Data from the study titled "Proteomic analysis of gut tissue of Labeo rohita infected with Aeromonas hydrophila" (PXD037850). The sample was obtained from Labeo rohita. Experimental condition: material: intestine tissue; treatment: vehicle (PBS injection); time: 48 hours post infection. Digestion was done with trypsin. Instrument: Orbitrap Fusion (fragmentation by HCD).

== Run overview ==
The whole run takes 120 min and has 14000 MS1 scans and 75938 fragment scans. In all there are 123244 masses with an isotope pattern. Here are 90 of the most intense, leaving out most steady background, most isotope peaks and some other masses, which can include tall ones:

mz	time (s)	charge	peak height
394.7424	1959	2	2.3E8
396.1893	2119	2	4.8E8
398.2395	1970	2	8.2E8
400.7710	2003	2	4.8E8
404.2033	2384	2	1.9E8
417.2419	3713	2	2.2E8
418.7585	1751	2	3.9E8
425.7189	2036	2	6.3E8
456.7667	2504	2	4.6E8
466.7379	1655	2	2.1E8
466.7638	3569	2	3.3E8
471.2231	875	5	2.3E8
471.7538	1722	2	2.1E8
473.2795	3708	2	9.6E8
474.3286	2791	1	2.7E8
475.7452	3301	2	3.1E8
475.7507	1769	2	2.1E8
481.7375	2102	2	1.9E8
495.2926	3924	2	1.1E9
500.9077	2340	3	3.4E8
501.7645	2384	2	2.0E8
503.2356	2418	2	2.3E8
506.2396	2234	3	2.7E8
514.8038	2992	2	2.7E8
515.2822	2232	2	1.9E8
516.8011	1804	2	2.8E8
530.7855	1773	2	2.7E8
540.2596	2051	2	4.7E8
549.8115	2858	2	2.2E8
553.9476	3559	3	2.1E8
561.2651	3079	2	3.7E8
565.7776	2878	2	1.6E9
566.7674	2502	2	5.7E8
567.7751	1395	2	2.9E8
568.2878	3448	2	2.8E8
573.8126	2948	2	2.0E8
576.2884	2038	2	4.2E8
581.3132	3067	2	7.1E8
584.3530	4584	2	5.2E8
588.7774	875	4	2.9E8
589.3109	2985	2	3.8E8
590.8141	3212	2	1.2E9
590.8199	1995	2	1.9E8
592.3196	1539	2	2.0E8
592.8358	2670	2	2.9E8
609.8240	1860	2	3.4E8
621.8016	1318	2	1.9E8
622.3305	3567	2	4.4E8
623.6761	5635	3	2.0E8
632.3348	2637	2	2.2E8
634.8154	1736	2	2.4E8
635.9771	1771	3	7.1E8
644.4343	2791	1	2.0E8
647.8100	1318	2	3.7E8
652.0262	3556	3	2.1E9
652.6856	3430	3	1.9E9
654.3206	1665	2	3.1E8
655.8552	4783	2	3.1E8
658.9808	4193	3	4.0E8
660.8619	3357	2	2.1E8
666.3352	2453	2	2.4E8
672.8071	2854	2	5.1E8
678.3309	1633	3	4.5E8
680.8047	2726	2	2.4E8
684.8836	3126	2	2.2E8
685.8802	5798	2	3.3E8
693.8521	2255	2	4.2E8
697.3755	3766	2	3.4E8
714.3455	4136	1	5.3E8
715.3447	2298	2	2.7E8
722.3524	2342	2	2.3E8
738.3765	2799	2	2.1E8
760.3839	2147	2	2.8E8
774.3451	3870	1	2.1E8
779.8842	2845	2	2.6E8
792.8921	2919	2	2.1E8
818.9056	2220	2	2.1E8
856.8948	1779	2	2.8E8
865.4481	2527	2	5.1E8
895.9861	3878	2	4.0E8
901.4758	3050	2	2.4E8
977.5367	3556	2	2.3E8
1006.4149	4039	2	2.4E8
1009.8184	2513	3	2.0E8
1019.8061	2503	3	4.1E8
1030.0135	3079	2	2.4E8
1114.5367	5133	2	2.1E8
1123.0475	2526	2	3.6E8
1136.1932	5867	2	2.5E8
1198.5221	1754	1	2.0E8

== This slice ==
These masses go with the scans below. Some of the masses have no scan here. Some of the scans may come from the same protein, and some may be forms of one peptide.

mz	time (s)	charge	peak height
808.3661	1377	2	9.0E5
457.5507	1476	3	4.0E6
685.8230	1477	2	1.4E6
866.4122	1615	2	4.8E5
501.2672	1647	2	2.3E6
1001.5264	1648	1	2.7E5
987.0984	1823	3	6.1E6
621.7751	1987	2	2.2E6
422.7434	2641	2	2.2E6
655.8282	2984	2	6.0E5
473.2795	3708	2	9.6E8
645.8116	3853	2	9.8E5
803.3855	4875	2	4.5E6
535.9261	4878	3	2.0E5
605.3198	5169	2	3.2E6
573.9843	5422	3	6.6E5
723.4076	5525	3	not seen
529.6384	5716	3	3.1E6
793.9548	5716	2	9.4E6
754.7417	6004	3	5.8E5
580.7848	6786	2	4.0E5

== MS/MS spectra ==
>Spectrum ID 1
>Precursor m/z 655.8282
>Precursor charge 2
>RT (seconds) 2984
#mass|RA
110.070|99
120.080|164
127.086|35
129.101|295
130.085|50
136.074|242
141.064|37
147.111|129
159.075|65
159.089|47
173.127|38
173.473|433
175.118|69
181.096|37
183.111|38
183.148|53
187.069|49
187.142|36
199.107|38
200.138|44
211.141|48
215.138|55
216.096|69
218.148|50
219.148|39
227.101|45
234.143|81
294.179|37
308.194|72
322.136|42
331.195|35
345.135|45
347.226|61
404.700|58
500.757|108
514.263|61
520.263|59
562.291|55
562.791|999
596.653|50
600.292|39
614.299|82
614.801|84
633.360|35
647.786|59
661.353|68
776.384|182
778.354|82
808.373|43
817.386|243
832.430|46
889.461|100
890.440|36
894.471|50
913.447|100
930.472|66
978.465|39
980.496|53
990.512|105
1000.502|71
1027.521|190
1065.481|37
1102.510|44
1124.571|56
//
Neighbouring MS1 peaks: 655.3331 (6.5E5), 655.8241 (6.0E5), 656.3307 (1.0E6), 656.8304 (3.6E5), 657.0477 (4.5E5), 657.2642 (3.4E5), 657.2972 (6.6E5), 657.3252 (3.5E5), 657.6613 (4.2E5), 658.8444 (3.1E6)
Matched peaks: y1-H2O at 129.101, y1-NH3 at 130.085, y1 at 147.111, a2 at 159.075, b2 at 187.069, y2 at 234.143, int PPL at 308.194, y3 at 347.226, y9²⁺ at 514.263, y10²⁺ at 562.791, y7 at 817.386, y8-NH3 at 913.447, y8 at 930.472, y9 at 1027.521, y10 at 1124.571
Best match: GEPPLPEEDISK
Confidence in the match: 99%
Other candidates: none found
From: Eukaryotic translation initiation factor 3 subunit H (EIF3H, A0ABQ8LY83)

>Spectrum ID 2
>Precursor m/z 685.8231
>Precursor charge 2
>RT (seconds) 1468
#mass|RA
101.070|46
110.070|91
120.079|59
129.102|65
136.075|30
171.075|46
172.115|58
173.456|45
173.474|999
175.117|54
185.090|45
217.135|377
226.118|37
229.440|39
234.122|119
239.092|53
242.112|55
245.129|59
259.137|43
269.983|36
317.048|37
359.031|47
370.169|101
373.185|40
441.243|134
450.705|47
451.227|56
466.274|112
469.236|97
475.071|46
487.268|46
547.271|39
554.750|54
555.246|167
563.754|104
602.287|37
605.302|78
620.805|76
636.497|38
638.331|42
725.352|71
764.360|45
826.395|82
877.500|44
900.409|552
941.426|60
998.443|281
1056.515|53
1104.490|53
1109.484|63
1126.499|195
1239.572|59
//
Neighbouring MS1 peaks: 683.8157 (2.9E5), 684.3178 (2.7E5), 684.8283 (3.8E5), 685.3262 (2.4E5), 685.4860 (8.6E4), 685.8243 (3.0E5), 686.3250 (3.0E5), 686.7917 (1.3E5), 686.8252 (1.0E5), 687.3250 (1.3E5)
Matched peaks: immonium Q at 101.070, y1-H2O at 129.102, immonium Y at 136.075, a2 at 217.135, b2 at 245.129, b3 at 373.185, y3 at 466.274, y10-H2O²⁺ at 554.750, y10-NH3²⁺ at 555.246, y10²⁺ at 563.754, y6 at 725.352, y7 at 826.395, y8 at 941.426, y9 at 998.443, y10-NH3 at 1109.484, y10 at 1126.499, y11 at 1239.572
Best match: MIQGDTSGDYRK
Confidence in the match: 99%
Other candidates: none found
From: Annexin (H4Q32_005336, A0ABQ8N0F3)

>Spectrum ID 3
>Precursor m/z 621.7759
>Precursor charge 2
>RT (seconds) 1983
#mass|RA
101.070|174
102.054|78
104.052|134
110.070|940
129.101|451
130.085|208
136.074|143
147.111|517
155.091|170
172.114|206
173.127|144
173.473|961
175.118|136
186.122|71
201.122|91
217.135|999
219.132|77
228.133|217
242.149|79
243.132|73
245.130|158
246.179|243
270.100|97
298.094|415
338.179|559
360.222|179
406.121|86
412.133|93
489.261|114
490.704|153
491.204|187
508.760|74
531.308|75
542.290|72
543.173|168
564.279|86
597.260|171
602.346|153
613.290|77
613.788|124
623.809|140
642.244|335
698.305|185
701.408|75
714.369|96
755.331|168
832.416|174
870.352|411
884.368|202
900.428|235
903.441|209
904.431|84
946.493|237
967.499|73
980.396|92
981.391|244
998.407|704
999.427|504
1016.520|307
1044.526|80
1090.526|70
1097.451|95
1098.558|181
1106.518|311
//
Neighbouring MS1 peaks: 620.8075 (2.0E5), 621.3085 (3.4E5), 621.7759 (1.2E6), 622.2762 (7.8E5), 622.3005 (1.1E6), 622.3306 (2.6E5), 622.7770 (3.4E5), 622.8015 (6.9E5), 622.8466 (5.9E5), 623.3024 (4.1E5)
Against scan 2, the neutral mass is about 128.09 Da lighter. The peaks in common include that scan's b2. Shifted by that mass: scan 2's y3 to 338.179 (y2 here), y6 to 597.260 (y5 here), y7 to 698.305 (y6 here), y9 to 870.352 (y8 here), y10 to 998.407 (y9 here).
Matched peaks: immonium Q at 101.070, immonium M at 104.052, immonium Y at 136.074, y1 at 175.118, a2 at 217.135, b2 at 245.130, y2 at 338.179, y9-H2O²⁺ at 490.704, y9-H2O²⁺ iso1 at 491.204, y5 at 597.260, y6 at 698.305, y8 at 870.352, y9-H2O at 980.396, y9-NH3 at 981.391, y9 at 998.407
Best match: MIQGDTSGDYR
Confidence in the match: 99%
Other candidates: none found
From: Annexin (H4Q32_005336, A0ABQ8N0F3)
Probable co-eluting peptide: HC(cam)NMVLENVK/2 at m/z 622.30, with y1 at 147.111, y2 at 246.179, b2 at 298.094, y3 at 360.222, b3 at 412.133, y4 at 489.261, b4 at 543.173, y5 at 602.346, b5 at 642.244, b6 at 755.331, b7 at 884.368, y8 at 946.493, y9 at 1106.518

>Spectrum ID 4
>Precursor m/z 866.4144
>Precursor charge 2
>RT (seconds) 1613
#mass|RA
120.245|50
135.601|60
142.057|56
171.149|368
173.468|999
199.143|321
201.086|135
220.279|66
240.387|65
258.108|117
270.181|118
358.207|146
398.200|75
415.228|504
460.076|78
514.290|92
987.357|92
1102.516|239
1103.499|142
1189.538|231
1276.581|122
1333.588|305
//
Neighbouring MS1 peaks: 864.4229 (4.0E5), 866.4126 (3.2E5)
Matched peaks: a2 at 171.149, b2 at 199.143, int AE at 201.086, int AEG at 258.108, b3 at 270.181, y3 at 358.207, y4-NH3 at 398.200, y4 at 415.228, y5 at 514.290, y11 at 1102.516, y12 at 1189.538, y13 at 1276.581, y14 at 1333.588
Best match: VVAEGSSGNDSNTVGPNK
Confidence in the match: 99%
Other candidates: none found
From: RILP-like protein 2 (ROHU_022160, A0A498MYI4)

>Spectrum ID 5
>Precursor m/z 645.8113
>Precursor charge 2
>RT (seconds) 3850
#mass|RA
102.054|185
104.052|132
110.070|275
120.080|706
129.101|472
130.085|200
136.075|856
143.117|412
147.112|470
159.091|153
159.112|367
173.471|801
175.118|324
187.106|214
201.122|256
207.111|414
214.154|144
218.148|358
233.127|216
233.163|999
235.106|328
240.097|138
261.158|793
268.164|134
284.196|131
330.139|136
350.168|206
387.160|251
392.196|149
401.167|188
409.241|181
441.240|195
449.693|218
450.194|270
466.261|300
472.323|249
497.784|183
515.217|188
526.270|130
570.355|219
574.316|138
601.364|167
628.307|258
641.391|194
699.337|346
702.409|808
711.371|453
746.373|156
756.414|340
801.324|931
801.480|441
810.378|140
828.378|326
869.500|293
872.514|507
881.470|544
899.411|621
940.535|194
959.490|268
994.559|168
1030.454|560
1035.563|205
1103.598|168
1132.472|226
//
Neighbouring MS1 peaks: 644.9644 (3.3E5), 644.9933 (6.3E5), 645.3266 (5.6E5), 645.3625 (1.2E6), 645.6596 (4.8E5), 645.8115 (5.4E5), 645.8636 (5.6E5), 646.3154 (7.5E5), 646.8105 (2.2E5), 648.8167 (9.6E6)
Matched peaks: immonium E at 102.054, immonium M at 104.052, immonium H at 110.070, immonium F at 120.080, a2 at 233.163, b2 at 261.158, y3 at 330.139, y4 at 387.160, b3 at 392.196, y5 at 515.217, y7 at 699.337, y8 at 828.378, y9 at 899.411, y10 at 1030.454
Best match: LFMAEALQGHSS
Confidence in the match: 99%
Other candidates: none found
From: Eukaryotic translation initiation factor 3 subunit H (EIF3H, A0ABQ8LY83)
Probable co-eluting peptide: SVYALDAPLAAAK/2 at m/z 645.36, with y1 at 147.112, b2 at 187.106, y2 at 218.148, b3 at 350.168, y6 at 570.355, y7 at 641.391, y9 at 869.500, y10 at 940.535, y11 at 1103.598

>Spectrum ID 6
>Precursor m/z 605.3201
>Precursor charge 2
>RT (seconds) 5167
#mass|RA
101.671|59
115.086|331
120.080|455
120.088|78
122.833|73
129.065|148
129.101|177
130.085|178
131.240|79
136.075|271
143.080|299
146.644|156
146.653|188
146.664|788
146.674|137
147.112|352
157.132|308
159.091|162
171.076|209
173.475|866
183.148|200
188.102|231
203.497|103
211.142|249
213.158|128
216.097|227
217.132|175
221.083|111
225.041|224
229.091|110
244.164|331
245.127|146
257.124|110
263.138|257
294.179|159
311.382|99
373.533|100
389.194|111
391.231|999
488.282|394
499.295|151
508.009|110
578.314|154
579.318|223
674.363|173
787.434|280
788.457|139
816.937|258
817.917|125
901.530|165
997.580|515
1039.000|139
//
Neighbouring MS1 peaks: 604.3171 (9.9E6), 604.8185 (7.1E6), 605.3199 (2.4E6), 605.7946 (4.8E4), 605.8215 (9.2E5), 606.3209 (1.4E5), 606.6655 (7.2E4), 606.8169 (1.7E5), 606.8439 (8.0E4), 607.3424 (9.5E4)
Matched peaks: no assignments
Best match: unassigned

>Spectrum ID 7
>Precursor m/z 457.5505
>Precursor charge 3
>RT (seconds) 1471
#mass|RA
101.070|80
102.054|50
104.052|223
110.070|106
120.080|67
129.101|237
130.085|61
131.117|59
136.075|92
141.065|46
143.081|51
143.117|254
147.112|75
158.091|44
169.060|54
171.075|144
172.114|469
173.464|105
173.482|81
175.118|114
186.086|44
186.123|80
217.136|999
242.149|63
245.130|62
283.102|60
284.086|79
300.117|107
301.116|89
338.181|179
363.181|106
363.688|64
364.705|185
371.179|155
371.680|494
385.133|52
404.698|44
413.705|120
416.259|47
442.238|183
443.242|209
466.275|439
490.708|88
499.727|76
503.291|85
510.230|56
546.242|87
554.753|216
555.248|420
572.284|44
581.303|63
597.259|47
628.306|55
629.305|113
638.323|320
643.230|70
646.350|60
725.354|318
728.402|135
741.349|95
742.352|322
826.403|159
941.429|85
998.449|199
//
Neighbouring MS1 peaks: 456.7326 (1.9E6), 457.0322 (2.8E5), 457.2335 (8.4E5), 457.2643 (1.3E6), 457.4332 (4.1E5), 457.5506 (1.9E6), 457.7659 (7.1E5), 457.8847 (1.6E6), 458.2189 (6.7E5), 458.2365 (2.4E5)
The same neutral mass as scan 2, in a different charge state and at about the same time. The peaks in common include scan 2's b2, y3, y6, y7, y8 and y9.
Matched peaks: immonium Q at 101.070, immonium M at 104.052, y1-H2O at 129.101, y1-NH3 at 130.085, immonium Y at 136.075, y1 at 147.112, int QG-CO at 158.091, int QG at 186.086, a2 at 217.136, int IQ at 242.149, b2 at 245.130, y6²⁺ at 363.181, y7-H2O²⁺ at 404.698, y7²⁺ at 413.705, y3 at 466.275, y9²⁺ at 499.727, y10-H2O²⁺ at 554.753, y10-NH3²⁺ at 555.248, y4 at 581.303, y5 at 638.323, y6 at 725.354, y7 at 826.403, y8 at 941.429, y9 at 998.449
Best match: MIQGDTSGDYRK
Confidence in the match: 99%
Other candidates: none found
From: Annexin (H4Q32_005336, A0ABQ8N0F3)

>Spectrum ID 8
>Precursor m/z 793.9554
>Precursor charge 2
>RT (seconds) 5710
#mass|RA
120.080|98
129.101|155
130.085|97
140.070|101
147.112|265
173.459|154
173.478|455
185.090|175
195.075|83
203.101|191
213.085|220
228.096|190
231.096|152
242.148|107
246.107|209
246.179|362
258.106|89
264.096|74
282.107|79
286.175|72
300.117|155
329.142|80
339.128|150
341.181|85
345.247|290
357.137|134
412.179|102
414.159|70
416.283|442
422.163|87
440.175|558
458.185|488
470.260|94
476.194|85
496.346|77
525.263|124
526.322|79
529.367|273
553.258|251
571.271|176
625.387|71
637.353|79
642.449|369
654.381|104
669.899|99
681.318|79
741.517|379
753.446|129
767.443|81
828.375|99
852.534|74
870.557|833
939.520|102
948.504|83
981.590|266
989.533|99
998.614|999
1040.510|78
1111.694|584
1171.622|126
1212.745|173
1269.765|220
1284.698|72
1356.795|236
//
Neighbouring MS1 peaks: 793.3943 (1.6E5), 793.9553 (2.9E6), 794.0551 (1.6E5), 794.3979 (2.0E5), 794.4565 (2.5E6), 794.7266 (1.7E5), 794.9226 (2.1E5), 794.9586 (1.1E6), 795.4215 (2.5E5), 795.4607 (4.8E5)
Matched peaks: y1-H2O at 129.101, y1-NH3 at 130.085, y1 at 147.112, a2 at 203.101, b2-H2O at 213.085, int TSG-H2O at 228.096, b2 at 231.096, int LQ at 242.148, int TSG at 246.107, y2 at 246.179, int QE at 258.106, b3-H2O at 300.117, y3 at 345.247, b4-H2O at 357.137, y4 at 416.283, b5-H2O at 458.185, int LQEV at 470.260, b5 at 476.194, y5 at 529.367, b6-H2O at 571.271, y6 at 642.449, y13-H2O²⁺ at 669.899, y7 at 741.517, y8 at 870.557, y9-NH3 at 981.590, y9 at 998.614, b10-H2O at 1040.510, y10 at 1111.694, y11 at 1212.745, y12 at 1269.765, y13 at 1356.795
Best match: ETSGTLQEVLLAVVK
Confidence in the match: 99%
Other candidates: none found
From: Annexin (H4Q32_005336, A0ABQ8N0F3)

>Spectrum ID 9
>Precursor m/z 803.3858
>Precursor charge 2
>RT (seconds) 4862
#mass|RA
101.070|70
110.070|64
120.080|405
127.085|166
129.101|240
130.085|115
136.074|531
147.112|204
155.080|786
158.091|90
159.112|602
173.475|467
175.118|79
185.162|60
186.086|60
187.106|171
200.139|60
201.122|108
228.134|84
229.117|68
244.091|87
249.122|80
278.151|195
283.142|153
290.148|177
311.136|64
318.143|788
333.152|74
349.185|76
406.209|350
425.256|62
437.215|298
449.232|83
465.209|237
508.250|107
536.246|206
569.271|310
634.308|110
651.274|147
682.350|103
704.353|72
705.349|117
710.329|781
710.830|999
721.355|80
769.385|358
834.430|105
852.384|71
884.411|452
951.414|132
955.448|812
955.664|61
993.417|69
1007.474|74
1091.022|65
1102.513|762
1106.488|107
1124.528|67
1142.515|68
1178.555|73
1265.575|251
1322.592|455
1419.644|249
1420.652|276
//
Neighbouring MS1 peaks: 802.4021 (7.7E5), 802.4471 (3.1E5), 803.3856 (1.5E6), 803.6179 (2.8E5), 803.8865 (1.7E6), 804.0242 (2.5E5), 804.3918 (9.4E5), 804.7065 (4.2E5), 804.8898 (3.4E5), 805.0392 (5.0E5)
Matched peaks: immonium F at 120.080, int PG-CO at 127.085, y1-H2O at 129.101, y1-NH3 at 130.085, immonium Y at 136.074, y1 at 147.112, int PG at 155.080, a2 at 159.112, b2 at 187.106, int SL at 201.122, y2 at 278.151, int YF-CO at 283.142, int YF at 311.136, int PGY at 318.143, y3 at 349.185, y4 at 406.209, int PGYF at 465.209, int PGYFA at 536.246, y5 at 569.271, int PGYFAD at 651.274, y6 at 682.350, y13²⁺ at 710.329, y13²⁺ iso1 at 710.830, y7 at 769.385, y8 at 884.411, y9 at 955.448, y10 at 1102.513, y11 at 1265.575, y12 at 1322.592, y13 at 1419.644, y13 iso1 at 1420.652
Best match: SVPGYFADSLYGAMK
Confidence in the match: 99%
Other candidates: none found
From: Annexin (H4Q32_005336, A0ABQ8N0F3)

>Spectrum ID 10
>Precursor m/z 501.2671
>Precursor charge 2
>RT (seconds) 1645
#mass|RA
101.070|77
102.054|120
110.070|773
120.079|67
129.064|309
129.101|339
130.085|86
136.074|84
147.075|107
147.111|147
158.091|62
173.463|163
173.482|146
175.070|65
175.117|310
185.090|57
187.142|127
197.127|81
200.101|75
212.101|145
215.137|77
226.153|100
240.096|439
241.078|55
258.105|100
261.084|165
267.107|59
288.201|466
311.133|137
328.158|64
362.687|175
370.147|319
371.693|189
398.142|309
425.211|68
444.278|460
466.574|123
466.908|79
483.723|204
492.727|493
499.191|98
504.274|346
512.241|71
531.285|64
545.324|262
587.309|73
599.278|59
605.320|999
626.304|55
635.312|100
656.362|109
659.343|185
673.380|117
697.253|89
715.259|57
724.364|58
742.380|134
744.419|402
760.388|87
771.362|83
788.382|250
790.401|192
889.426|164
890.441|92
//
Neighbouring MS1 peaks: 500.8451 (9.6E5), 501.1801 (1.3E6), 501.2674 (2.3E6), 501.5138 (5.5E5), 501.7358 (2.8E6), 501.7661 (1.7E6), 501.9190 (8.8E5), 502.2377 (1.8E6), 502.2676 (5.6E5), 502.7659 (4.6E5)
Matched peaks: immonium Q at 101.070, a1 at 102.054, y1-H2O at 129.101, y1-NH3 at 130.085, y1 at 147.111, b2-H2O at 240.096, b2-NH3 at 241.078, b2 at 258.105, b3-H2O at 311.133, int QAQ at 328.158, y4 at 444.278, y5 at 545.324, y6-NH3 at 656.362, y6 at 673.380, y7 at 744.419
Best match: EQAQTPSLK
Confidence in the match: 99%
Other candidates: none found
From: Translocating chain-associated membrane protein 1-like 1 (H4Q32_020279, A0ABQ8LEC7)

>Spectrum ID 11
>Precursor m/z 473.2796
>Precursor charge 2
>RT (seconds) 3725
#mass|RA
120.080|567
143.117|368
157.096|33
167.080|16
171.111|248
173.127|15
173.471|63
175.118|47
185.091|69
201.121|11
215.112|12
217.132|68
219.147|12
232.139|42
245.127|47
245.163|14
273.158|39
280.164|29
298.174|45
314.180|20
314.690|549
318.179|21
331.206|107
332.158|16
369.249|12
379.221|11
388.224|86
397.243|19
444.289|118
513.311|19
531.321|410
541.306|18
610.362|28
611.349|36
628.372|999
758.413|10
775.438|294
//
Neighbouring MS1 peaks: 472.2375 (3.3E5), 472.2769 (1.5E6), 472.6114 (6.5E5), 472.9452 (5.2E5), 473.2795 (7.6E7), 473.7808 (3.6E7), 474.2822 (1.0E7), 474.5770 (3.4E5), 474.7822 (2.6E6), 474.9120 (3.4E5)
Matched peaks: immonium F at 120.080, a2 at 143.117, b2 at 171.111, y1 at 175.118, y6²⁺ at 314.690, b3 at 318.179, y7-H2O²⁺ at 379.221, y7²⁺ at 388.224, y6-H2O at 610.362, y6-NH3 at 611.349, y6 at 628.372, y7-NH3 at 758.413, y7 at 775.438
Best match: LGFSGLPVR
Confidence in the match: 40%
Other candidates: something unlisted, probability 60%
From: EMILIN-2-like protein (ROHU_033269, A0A498LGG4), if the peptide is right

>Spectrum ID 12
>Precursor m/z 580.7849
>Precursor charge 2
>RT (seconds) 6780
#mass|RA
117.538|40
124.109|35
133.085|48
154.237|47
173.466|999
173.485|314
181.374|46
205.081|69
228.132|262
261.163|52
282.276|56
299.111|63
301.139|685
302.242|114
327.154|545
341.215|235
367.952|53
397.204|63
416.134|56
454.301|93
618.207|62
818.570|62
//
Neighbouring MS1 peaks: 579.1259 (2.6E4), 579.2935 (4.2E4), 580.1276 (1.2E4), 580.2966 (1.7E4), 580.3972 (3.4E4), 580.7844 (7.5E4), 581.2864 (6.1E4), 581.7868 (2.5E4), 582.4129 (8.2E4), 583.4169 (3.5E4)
Matched peaks: y2 at 205.081, b2 at 228.132, b3 at 341.215, y5-H2O at 416.134, b4 at 454.301
Best match: (carb)-ALLLLC(cam)GGDDA
Confidence in the match: 35%
Other candidates: something unlisted, probability 65%
From: Annexin (H4Q32_005336, A0ABQ8N0F3), if the peptide is right

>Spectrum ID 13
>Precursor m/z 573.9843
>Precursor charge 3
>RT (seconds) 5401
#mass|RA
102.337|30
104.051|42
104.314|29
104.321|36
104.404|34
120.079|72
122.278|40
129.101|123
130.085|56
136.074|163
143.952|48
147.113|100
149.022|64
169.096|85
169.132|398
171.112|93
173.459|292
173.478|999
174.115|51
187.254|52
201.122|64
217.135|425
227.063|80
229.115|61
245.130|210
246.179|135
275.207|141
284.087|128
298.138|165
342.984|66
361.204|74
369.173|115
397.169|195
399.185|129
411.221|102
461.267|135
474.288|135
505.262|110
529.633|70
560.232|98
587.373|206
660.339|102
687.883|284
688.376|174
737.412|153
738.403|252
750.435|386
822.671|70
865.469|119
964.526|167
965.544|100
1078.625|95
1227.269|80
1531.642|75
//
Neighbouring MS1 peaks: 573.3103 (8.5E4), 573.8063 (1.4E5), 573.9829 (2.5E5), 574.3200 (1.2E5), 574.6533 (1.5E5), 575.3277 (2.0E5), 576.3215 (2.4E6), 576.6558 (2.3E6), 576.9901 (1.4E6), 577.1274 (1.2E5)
Matched peaks: immonium M at 104.051, y1-H2O at 129.101, y1-NH3 at 130.085, immonium Y at 136.074, y1 at 147.113, a2 at 217.135, b2 at 245.130, y2 at 275.207, int PAE at 298.138, int TPAE at 399.185, int PAEI at 411.221, y4 at 461.267, y12²⁺ at 687.883, y6 at 737.412, y13²⁺ at 738.403, y7 at 865.469
Best match: LMTPAEIVQYIADKK
Confidence in the match: 98%
Other candidates: none found
From: Acyl carrier protein (H4Q32_009993, A0ABQ8MTM0)

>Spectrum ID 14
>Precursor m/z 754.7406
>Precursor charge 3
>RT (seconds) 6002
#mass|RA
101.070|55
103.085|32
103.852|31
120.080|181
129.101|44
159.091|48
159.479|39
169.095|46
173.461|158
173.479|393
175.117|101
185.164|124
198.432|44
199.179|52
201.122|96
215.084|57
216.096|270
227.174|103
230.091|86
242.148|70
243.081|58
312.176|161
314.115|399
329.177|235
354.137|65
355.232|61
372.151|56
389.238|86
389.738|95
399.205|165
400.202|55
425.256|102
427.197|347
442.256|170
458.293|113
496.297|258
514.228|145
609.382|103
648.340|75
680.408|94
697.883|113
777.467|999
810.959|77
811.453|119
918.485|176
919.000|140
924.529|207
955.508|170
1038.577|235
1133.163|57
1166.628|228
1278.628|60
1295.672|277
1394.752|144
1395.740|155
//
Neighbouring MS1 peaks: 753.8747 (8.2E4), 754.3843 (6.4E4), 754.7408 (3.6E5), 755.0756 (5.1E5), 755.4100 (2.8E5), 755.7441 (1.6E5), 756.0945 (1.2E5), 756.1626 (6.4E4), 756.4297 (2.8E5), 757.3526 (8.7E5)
Matched peaks: immonium Q at 101.070, immonium F at 120.080, int PA at 169.095, y1 at 175.117, int LL-CO at 199.179, int LS at 201.122, a2 at 215.084, int SQ at 216.096, int LL at 227.174, int QL at 242.148, b2 at 243.081, y2 at 312.176, b3 at 314.115, int LSQ at 329.177, int EQN-H2O at 354.137, int QLL at 355.232, int EQN at 372.151, y7²⁺ at 389.238, a4 at 399.205, y3 at 425.256, b4 at 427.197, y4 at 496.297, b5 at 514.228, y5 at 609.382, y11²⁺ at 648.340, y6 at 680.408, y12²⁺ at 697.883, y7 at 777.467, y14²⁺ at 810.959, y14²⁺ iso1 at 811.453, y16²⁺ at 918.485, y8 at 924.529, y9 at 1038.577, y10 at 1166.628, y11-NH3 at 1278.628, y11 at 1295.672, y12 at 1394.752
Best match: C(pyrocam)VALSQLLVEQNFPAIAIHR
Confidence in the match: 75%
Other candidates: something unlisted, probability 25%
From: RNA helicase (ROHU_019266, A0A498N2L1), if the peptide is right

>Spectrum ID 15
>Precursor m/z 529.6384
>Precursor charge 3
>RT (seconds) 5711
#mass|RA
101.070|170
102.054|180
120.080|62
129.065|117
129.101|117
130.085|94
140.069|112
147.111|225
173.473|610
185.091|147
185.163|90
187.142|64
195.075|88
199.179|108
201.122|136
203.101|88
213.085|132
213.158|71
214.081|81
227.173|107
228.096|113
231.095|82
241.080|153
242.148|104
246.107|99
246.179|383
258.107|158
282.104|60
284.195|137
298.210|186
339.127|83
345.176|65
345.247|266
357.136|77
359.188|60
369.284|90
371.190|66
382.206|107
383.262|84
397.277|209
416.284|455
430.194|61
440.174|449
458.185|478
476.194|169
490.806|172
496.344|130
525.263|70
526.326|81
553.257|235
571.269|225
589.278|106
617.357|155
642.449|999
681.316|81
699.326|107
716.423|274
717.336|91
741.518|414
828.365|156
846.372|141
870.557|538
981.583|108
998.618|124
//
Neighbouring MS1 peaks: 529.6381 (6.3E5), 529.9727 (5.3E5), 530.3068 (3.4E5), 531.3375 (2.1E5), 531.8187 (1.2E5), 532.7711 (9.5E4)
The same neutral mass as scan 8, in a different charge state and at about the same time. Recurring here: scan 8's y1, y2, y3, y4, y6, y7, y8 and y9.
Matched peaks: immonium Q at 101.070, a1 at 102.054, y1-H2O at 129.101, y1-NH3 at 130.085, y1 at 147.111, int VL-CO at 185.163, int LL-CO at 199.179, a2 at 203.101, b2-H2O at 213.085, int VL at 213.158, int LL at 227.173, int TSG-H2O at 228.096, b2 at 231.095, int LQ at 242.148, int TSG at 246.107, y2 at 246.179, int QE at 258.107, int LAV at 284.195, int LLA at 298.210, y3 at 345.247, b4-H2O at 357.136, int SGTL at 359.188, int LQE at 371.190, int LAVV at 383.262, int VLLA at 397.277, y4 at 416.284, b5-H2O at 458.185, b5 at 476.194, y9-H2O²⁺ at 490.806, b6-H2O at 571.269, b6 at 589.278, y6 at 642.449, b7-H2O at 699.326, b7 at 717.336, y7 at 741.518, b8-H2O at 828.365, b8 at 846.372, y8 at 870.557, y9-NH3 at 981.583, y9 at 998.618
Best match: ETSGTLQEVLLAVVK
Confidence in the match: 99%
Other candidates: none found
From: Annexin (H4Q32_005336, A0ABQ8N0F3)

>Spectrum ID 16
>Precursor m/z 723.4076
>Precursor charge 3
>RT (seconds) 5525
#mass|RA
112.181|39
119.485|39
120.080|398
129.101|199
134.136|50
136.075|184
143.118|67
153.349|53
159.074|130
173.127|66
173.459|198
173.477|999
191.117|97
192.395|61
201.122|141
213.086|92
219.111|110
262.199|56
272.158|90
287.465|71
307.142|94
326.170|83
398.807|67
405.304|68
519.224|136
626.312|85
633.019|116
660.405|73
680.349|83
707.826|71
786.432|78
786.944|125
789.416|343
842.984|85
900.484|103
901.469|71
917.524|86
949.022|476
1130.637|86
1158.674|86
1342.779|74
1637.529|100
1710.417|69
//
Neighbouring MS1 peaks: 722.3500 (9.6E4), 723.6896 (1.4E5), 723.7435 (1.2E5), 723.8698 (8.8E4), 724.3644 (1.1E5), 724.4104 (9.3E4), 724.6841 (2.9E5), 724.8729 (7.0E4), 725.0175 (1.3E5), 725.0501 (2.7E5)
Matched peaks: immonium F at 120.080, b2 at 159.074, b3 at 272.158, int LPD at 326.170, int PDLTQA at 626.312, y17³⁺ at 633.019, b7-H2O at 680.349, y14²⁺ at 786.432, y7 at 789.416, y15²⁺ at 842.984, y8-NH3 at 900.484, y8 at 917.524, y17²⁺ at 949.022, y10 at 1158.674, y12 at 1342.779
Best match: SALPDLTQAIQLKPDFLAAR
Confidence in the match: 90%
Other candidates: none found
From: DnaJ homolog subfamily C member 3 (ROHU_024060, A0A498MK82)

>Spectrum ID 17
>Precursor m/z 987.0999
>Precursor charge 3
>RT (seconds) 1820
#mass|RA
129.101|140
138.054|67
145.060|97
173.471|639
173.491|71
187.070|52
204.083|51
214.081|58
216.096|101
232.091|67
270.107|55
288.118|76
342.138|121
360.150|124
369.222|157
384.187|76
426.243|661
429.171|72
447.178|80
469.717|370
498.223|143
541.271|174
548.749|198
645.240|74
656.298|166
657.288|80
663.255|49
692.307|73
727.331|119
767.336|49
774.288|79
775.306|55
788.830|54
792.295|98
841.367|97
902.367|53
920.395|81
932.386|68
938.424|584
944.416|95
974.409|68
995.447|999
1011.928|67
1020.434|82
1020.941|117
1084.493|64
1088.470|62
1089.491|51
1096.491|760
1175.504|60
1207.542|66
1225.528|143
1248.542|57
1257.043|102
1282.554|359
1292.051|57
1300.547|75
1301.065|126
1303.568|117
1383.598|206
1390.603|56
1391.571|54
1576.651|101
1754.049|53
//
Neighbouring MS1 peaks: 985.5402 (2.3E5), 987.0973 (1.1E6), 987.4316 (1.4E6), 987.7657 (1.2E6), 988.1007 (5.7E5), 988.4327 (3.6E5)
Matched peaks: no assignments
Best match: unknown

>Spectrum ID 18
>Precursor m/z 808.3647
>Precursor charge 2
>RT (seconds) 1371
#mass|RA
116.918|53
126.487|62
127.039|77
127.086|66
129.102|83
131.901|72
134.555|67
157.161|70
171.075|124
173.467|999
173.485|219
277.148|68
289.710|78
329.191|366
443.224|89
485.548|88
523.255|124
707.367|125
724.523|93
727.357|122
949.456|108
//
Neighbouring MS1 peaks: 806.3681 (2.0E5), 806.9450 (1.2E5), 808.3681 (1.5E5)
Matched peaks: no assignments
Best match: not identified

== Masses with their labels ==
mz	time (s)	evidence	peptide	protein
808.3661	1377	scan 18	not assigned	-
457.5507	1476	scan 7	MIQGDTSGDYRK	Annexin (A0ABQ8N0F3)
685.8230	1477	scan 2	MIQGDTSGDYRK	Annexin (A0ABQ8N0F3)
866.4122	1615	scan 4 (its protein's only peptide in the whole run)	VVAEGSSGNDSNTVGPNK	RILP-like protein 2 (A0A498MYI4) (rests on one peptide)
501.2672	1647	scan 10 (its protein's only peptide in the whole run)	EQAQTPSLK	Translocating chain-associated membrane protein 1-like 1 (A0ABQ8LEC7) (rests on one peptide)
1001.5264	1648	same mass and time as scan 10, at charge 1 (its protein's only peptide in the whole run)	EQAQTPSLK	Translocating chain-associated membrane protein 1-like 1 (A0ABQ8LEC7) (rests on one peptide)
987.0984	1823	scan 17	not assigned	-
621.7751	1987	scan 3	MIQGDTSGDYR	Annexin (A0ABQ8N0F3)
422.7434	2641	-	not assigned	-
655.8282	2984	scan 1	GEPPLPEEDISK	EIF3H
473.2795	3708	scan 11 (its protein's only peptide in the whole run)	LGFSGLPVR (only a guess)	EMILIN-2-like protein (A0A498LGG4), if the peptide is right (rests on one peptide)
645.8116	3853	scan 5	LFMAEALQGHSS	EIF3H
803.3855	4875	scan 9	SVPGYFADSLYGAMK	Annexin (A0ABQ8N0F3)
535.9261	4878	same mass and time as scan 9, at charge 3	SVPGYFADSLYGAMK	Annexin (A0ABQ8N0F3)
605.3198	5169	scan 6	not assigned	-
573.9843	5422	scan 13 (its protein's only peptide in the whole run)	LMTPAEIVQYIADKK	Acyl carrier protein (A0ABQ8MTM0) (rests on one peptide)
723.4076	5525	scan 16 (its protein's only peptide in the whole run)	SALPDLTQAIQLKPDFLAAR	DnaJ homolog subfamily C member 3 (A0A498MK82) (rests on one peptide)
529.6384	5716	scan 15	ETSGTLQEVLLAVVK	Annexin (A0ABQ8N0F3)
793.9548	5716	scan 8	ETSGTLQEVLLAVVK	Annexin (A0ABQ8N0F3)
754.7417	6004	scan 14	C(pyrocam)VALSQLLVEQNFPAIAIHR (uncertain)	RNA helicase (A0A498N2L1), if the peptide is right
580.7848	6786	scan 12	(carb)-ALLLLC(cam)GGDDA (only a guess)	Annexin (A0ABQ8N0F3), if the peptide is right

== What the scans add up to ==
- Scans 1 and 5: 2 peptides of Eukaryotic translation initiation factor 3 subunit H (EIF3H, A0ABQ8LY83). These scans cover residues 215-226 and 264-275 of its 275 residues.
- Scans 2, 3, 7, 8, 9 and 15: 4 peptides of Annexin (H4Q32_005336, A0ABQ8N0F3). These scans cover residues 247-261, 265-279 and 311-322 of its 333 residues. Scan 12 may belong here too.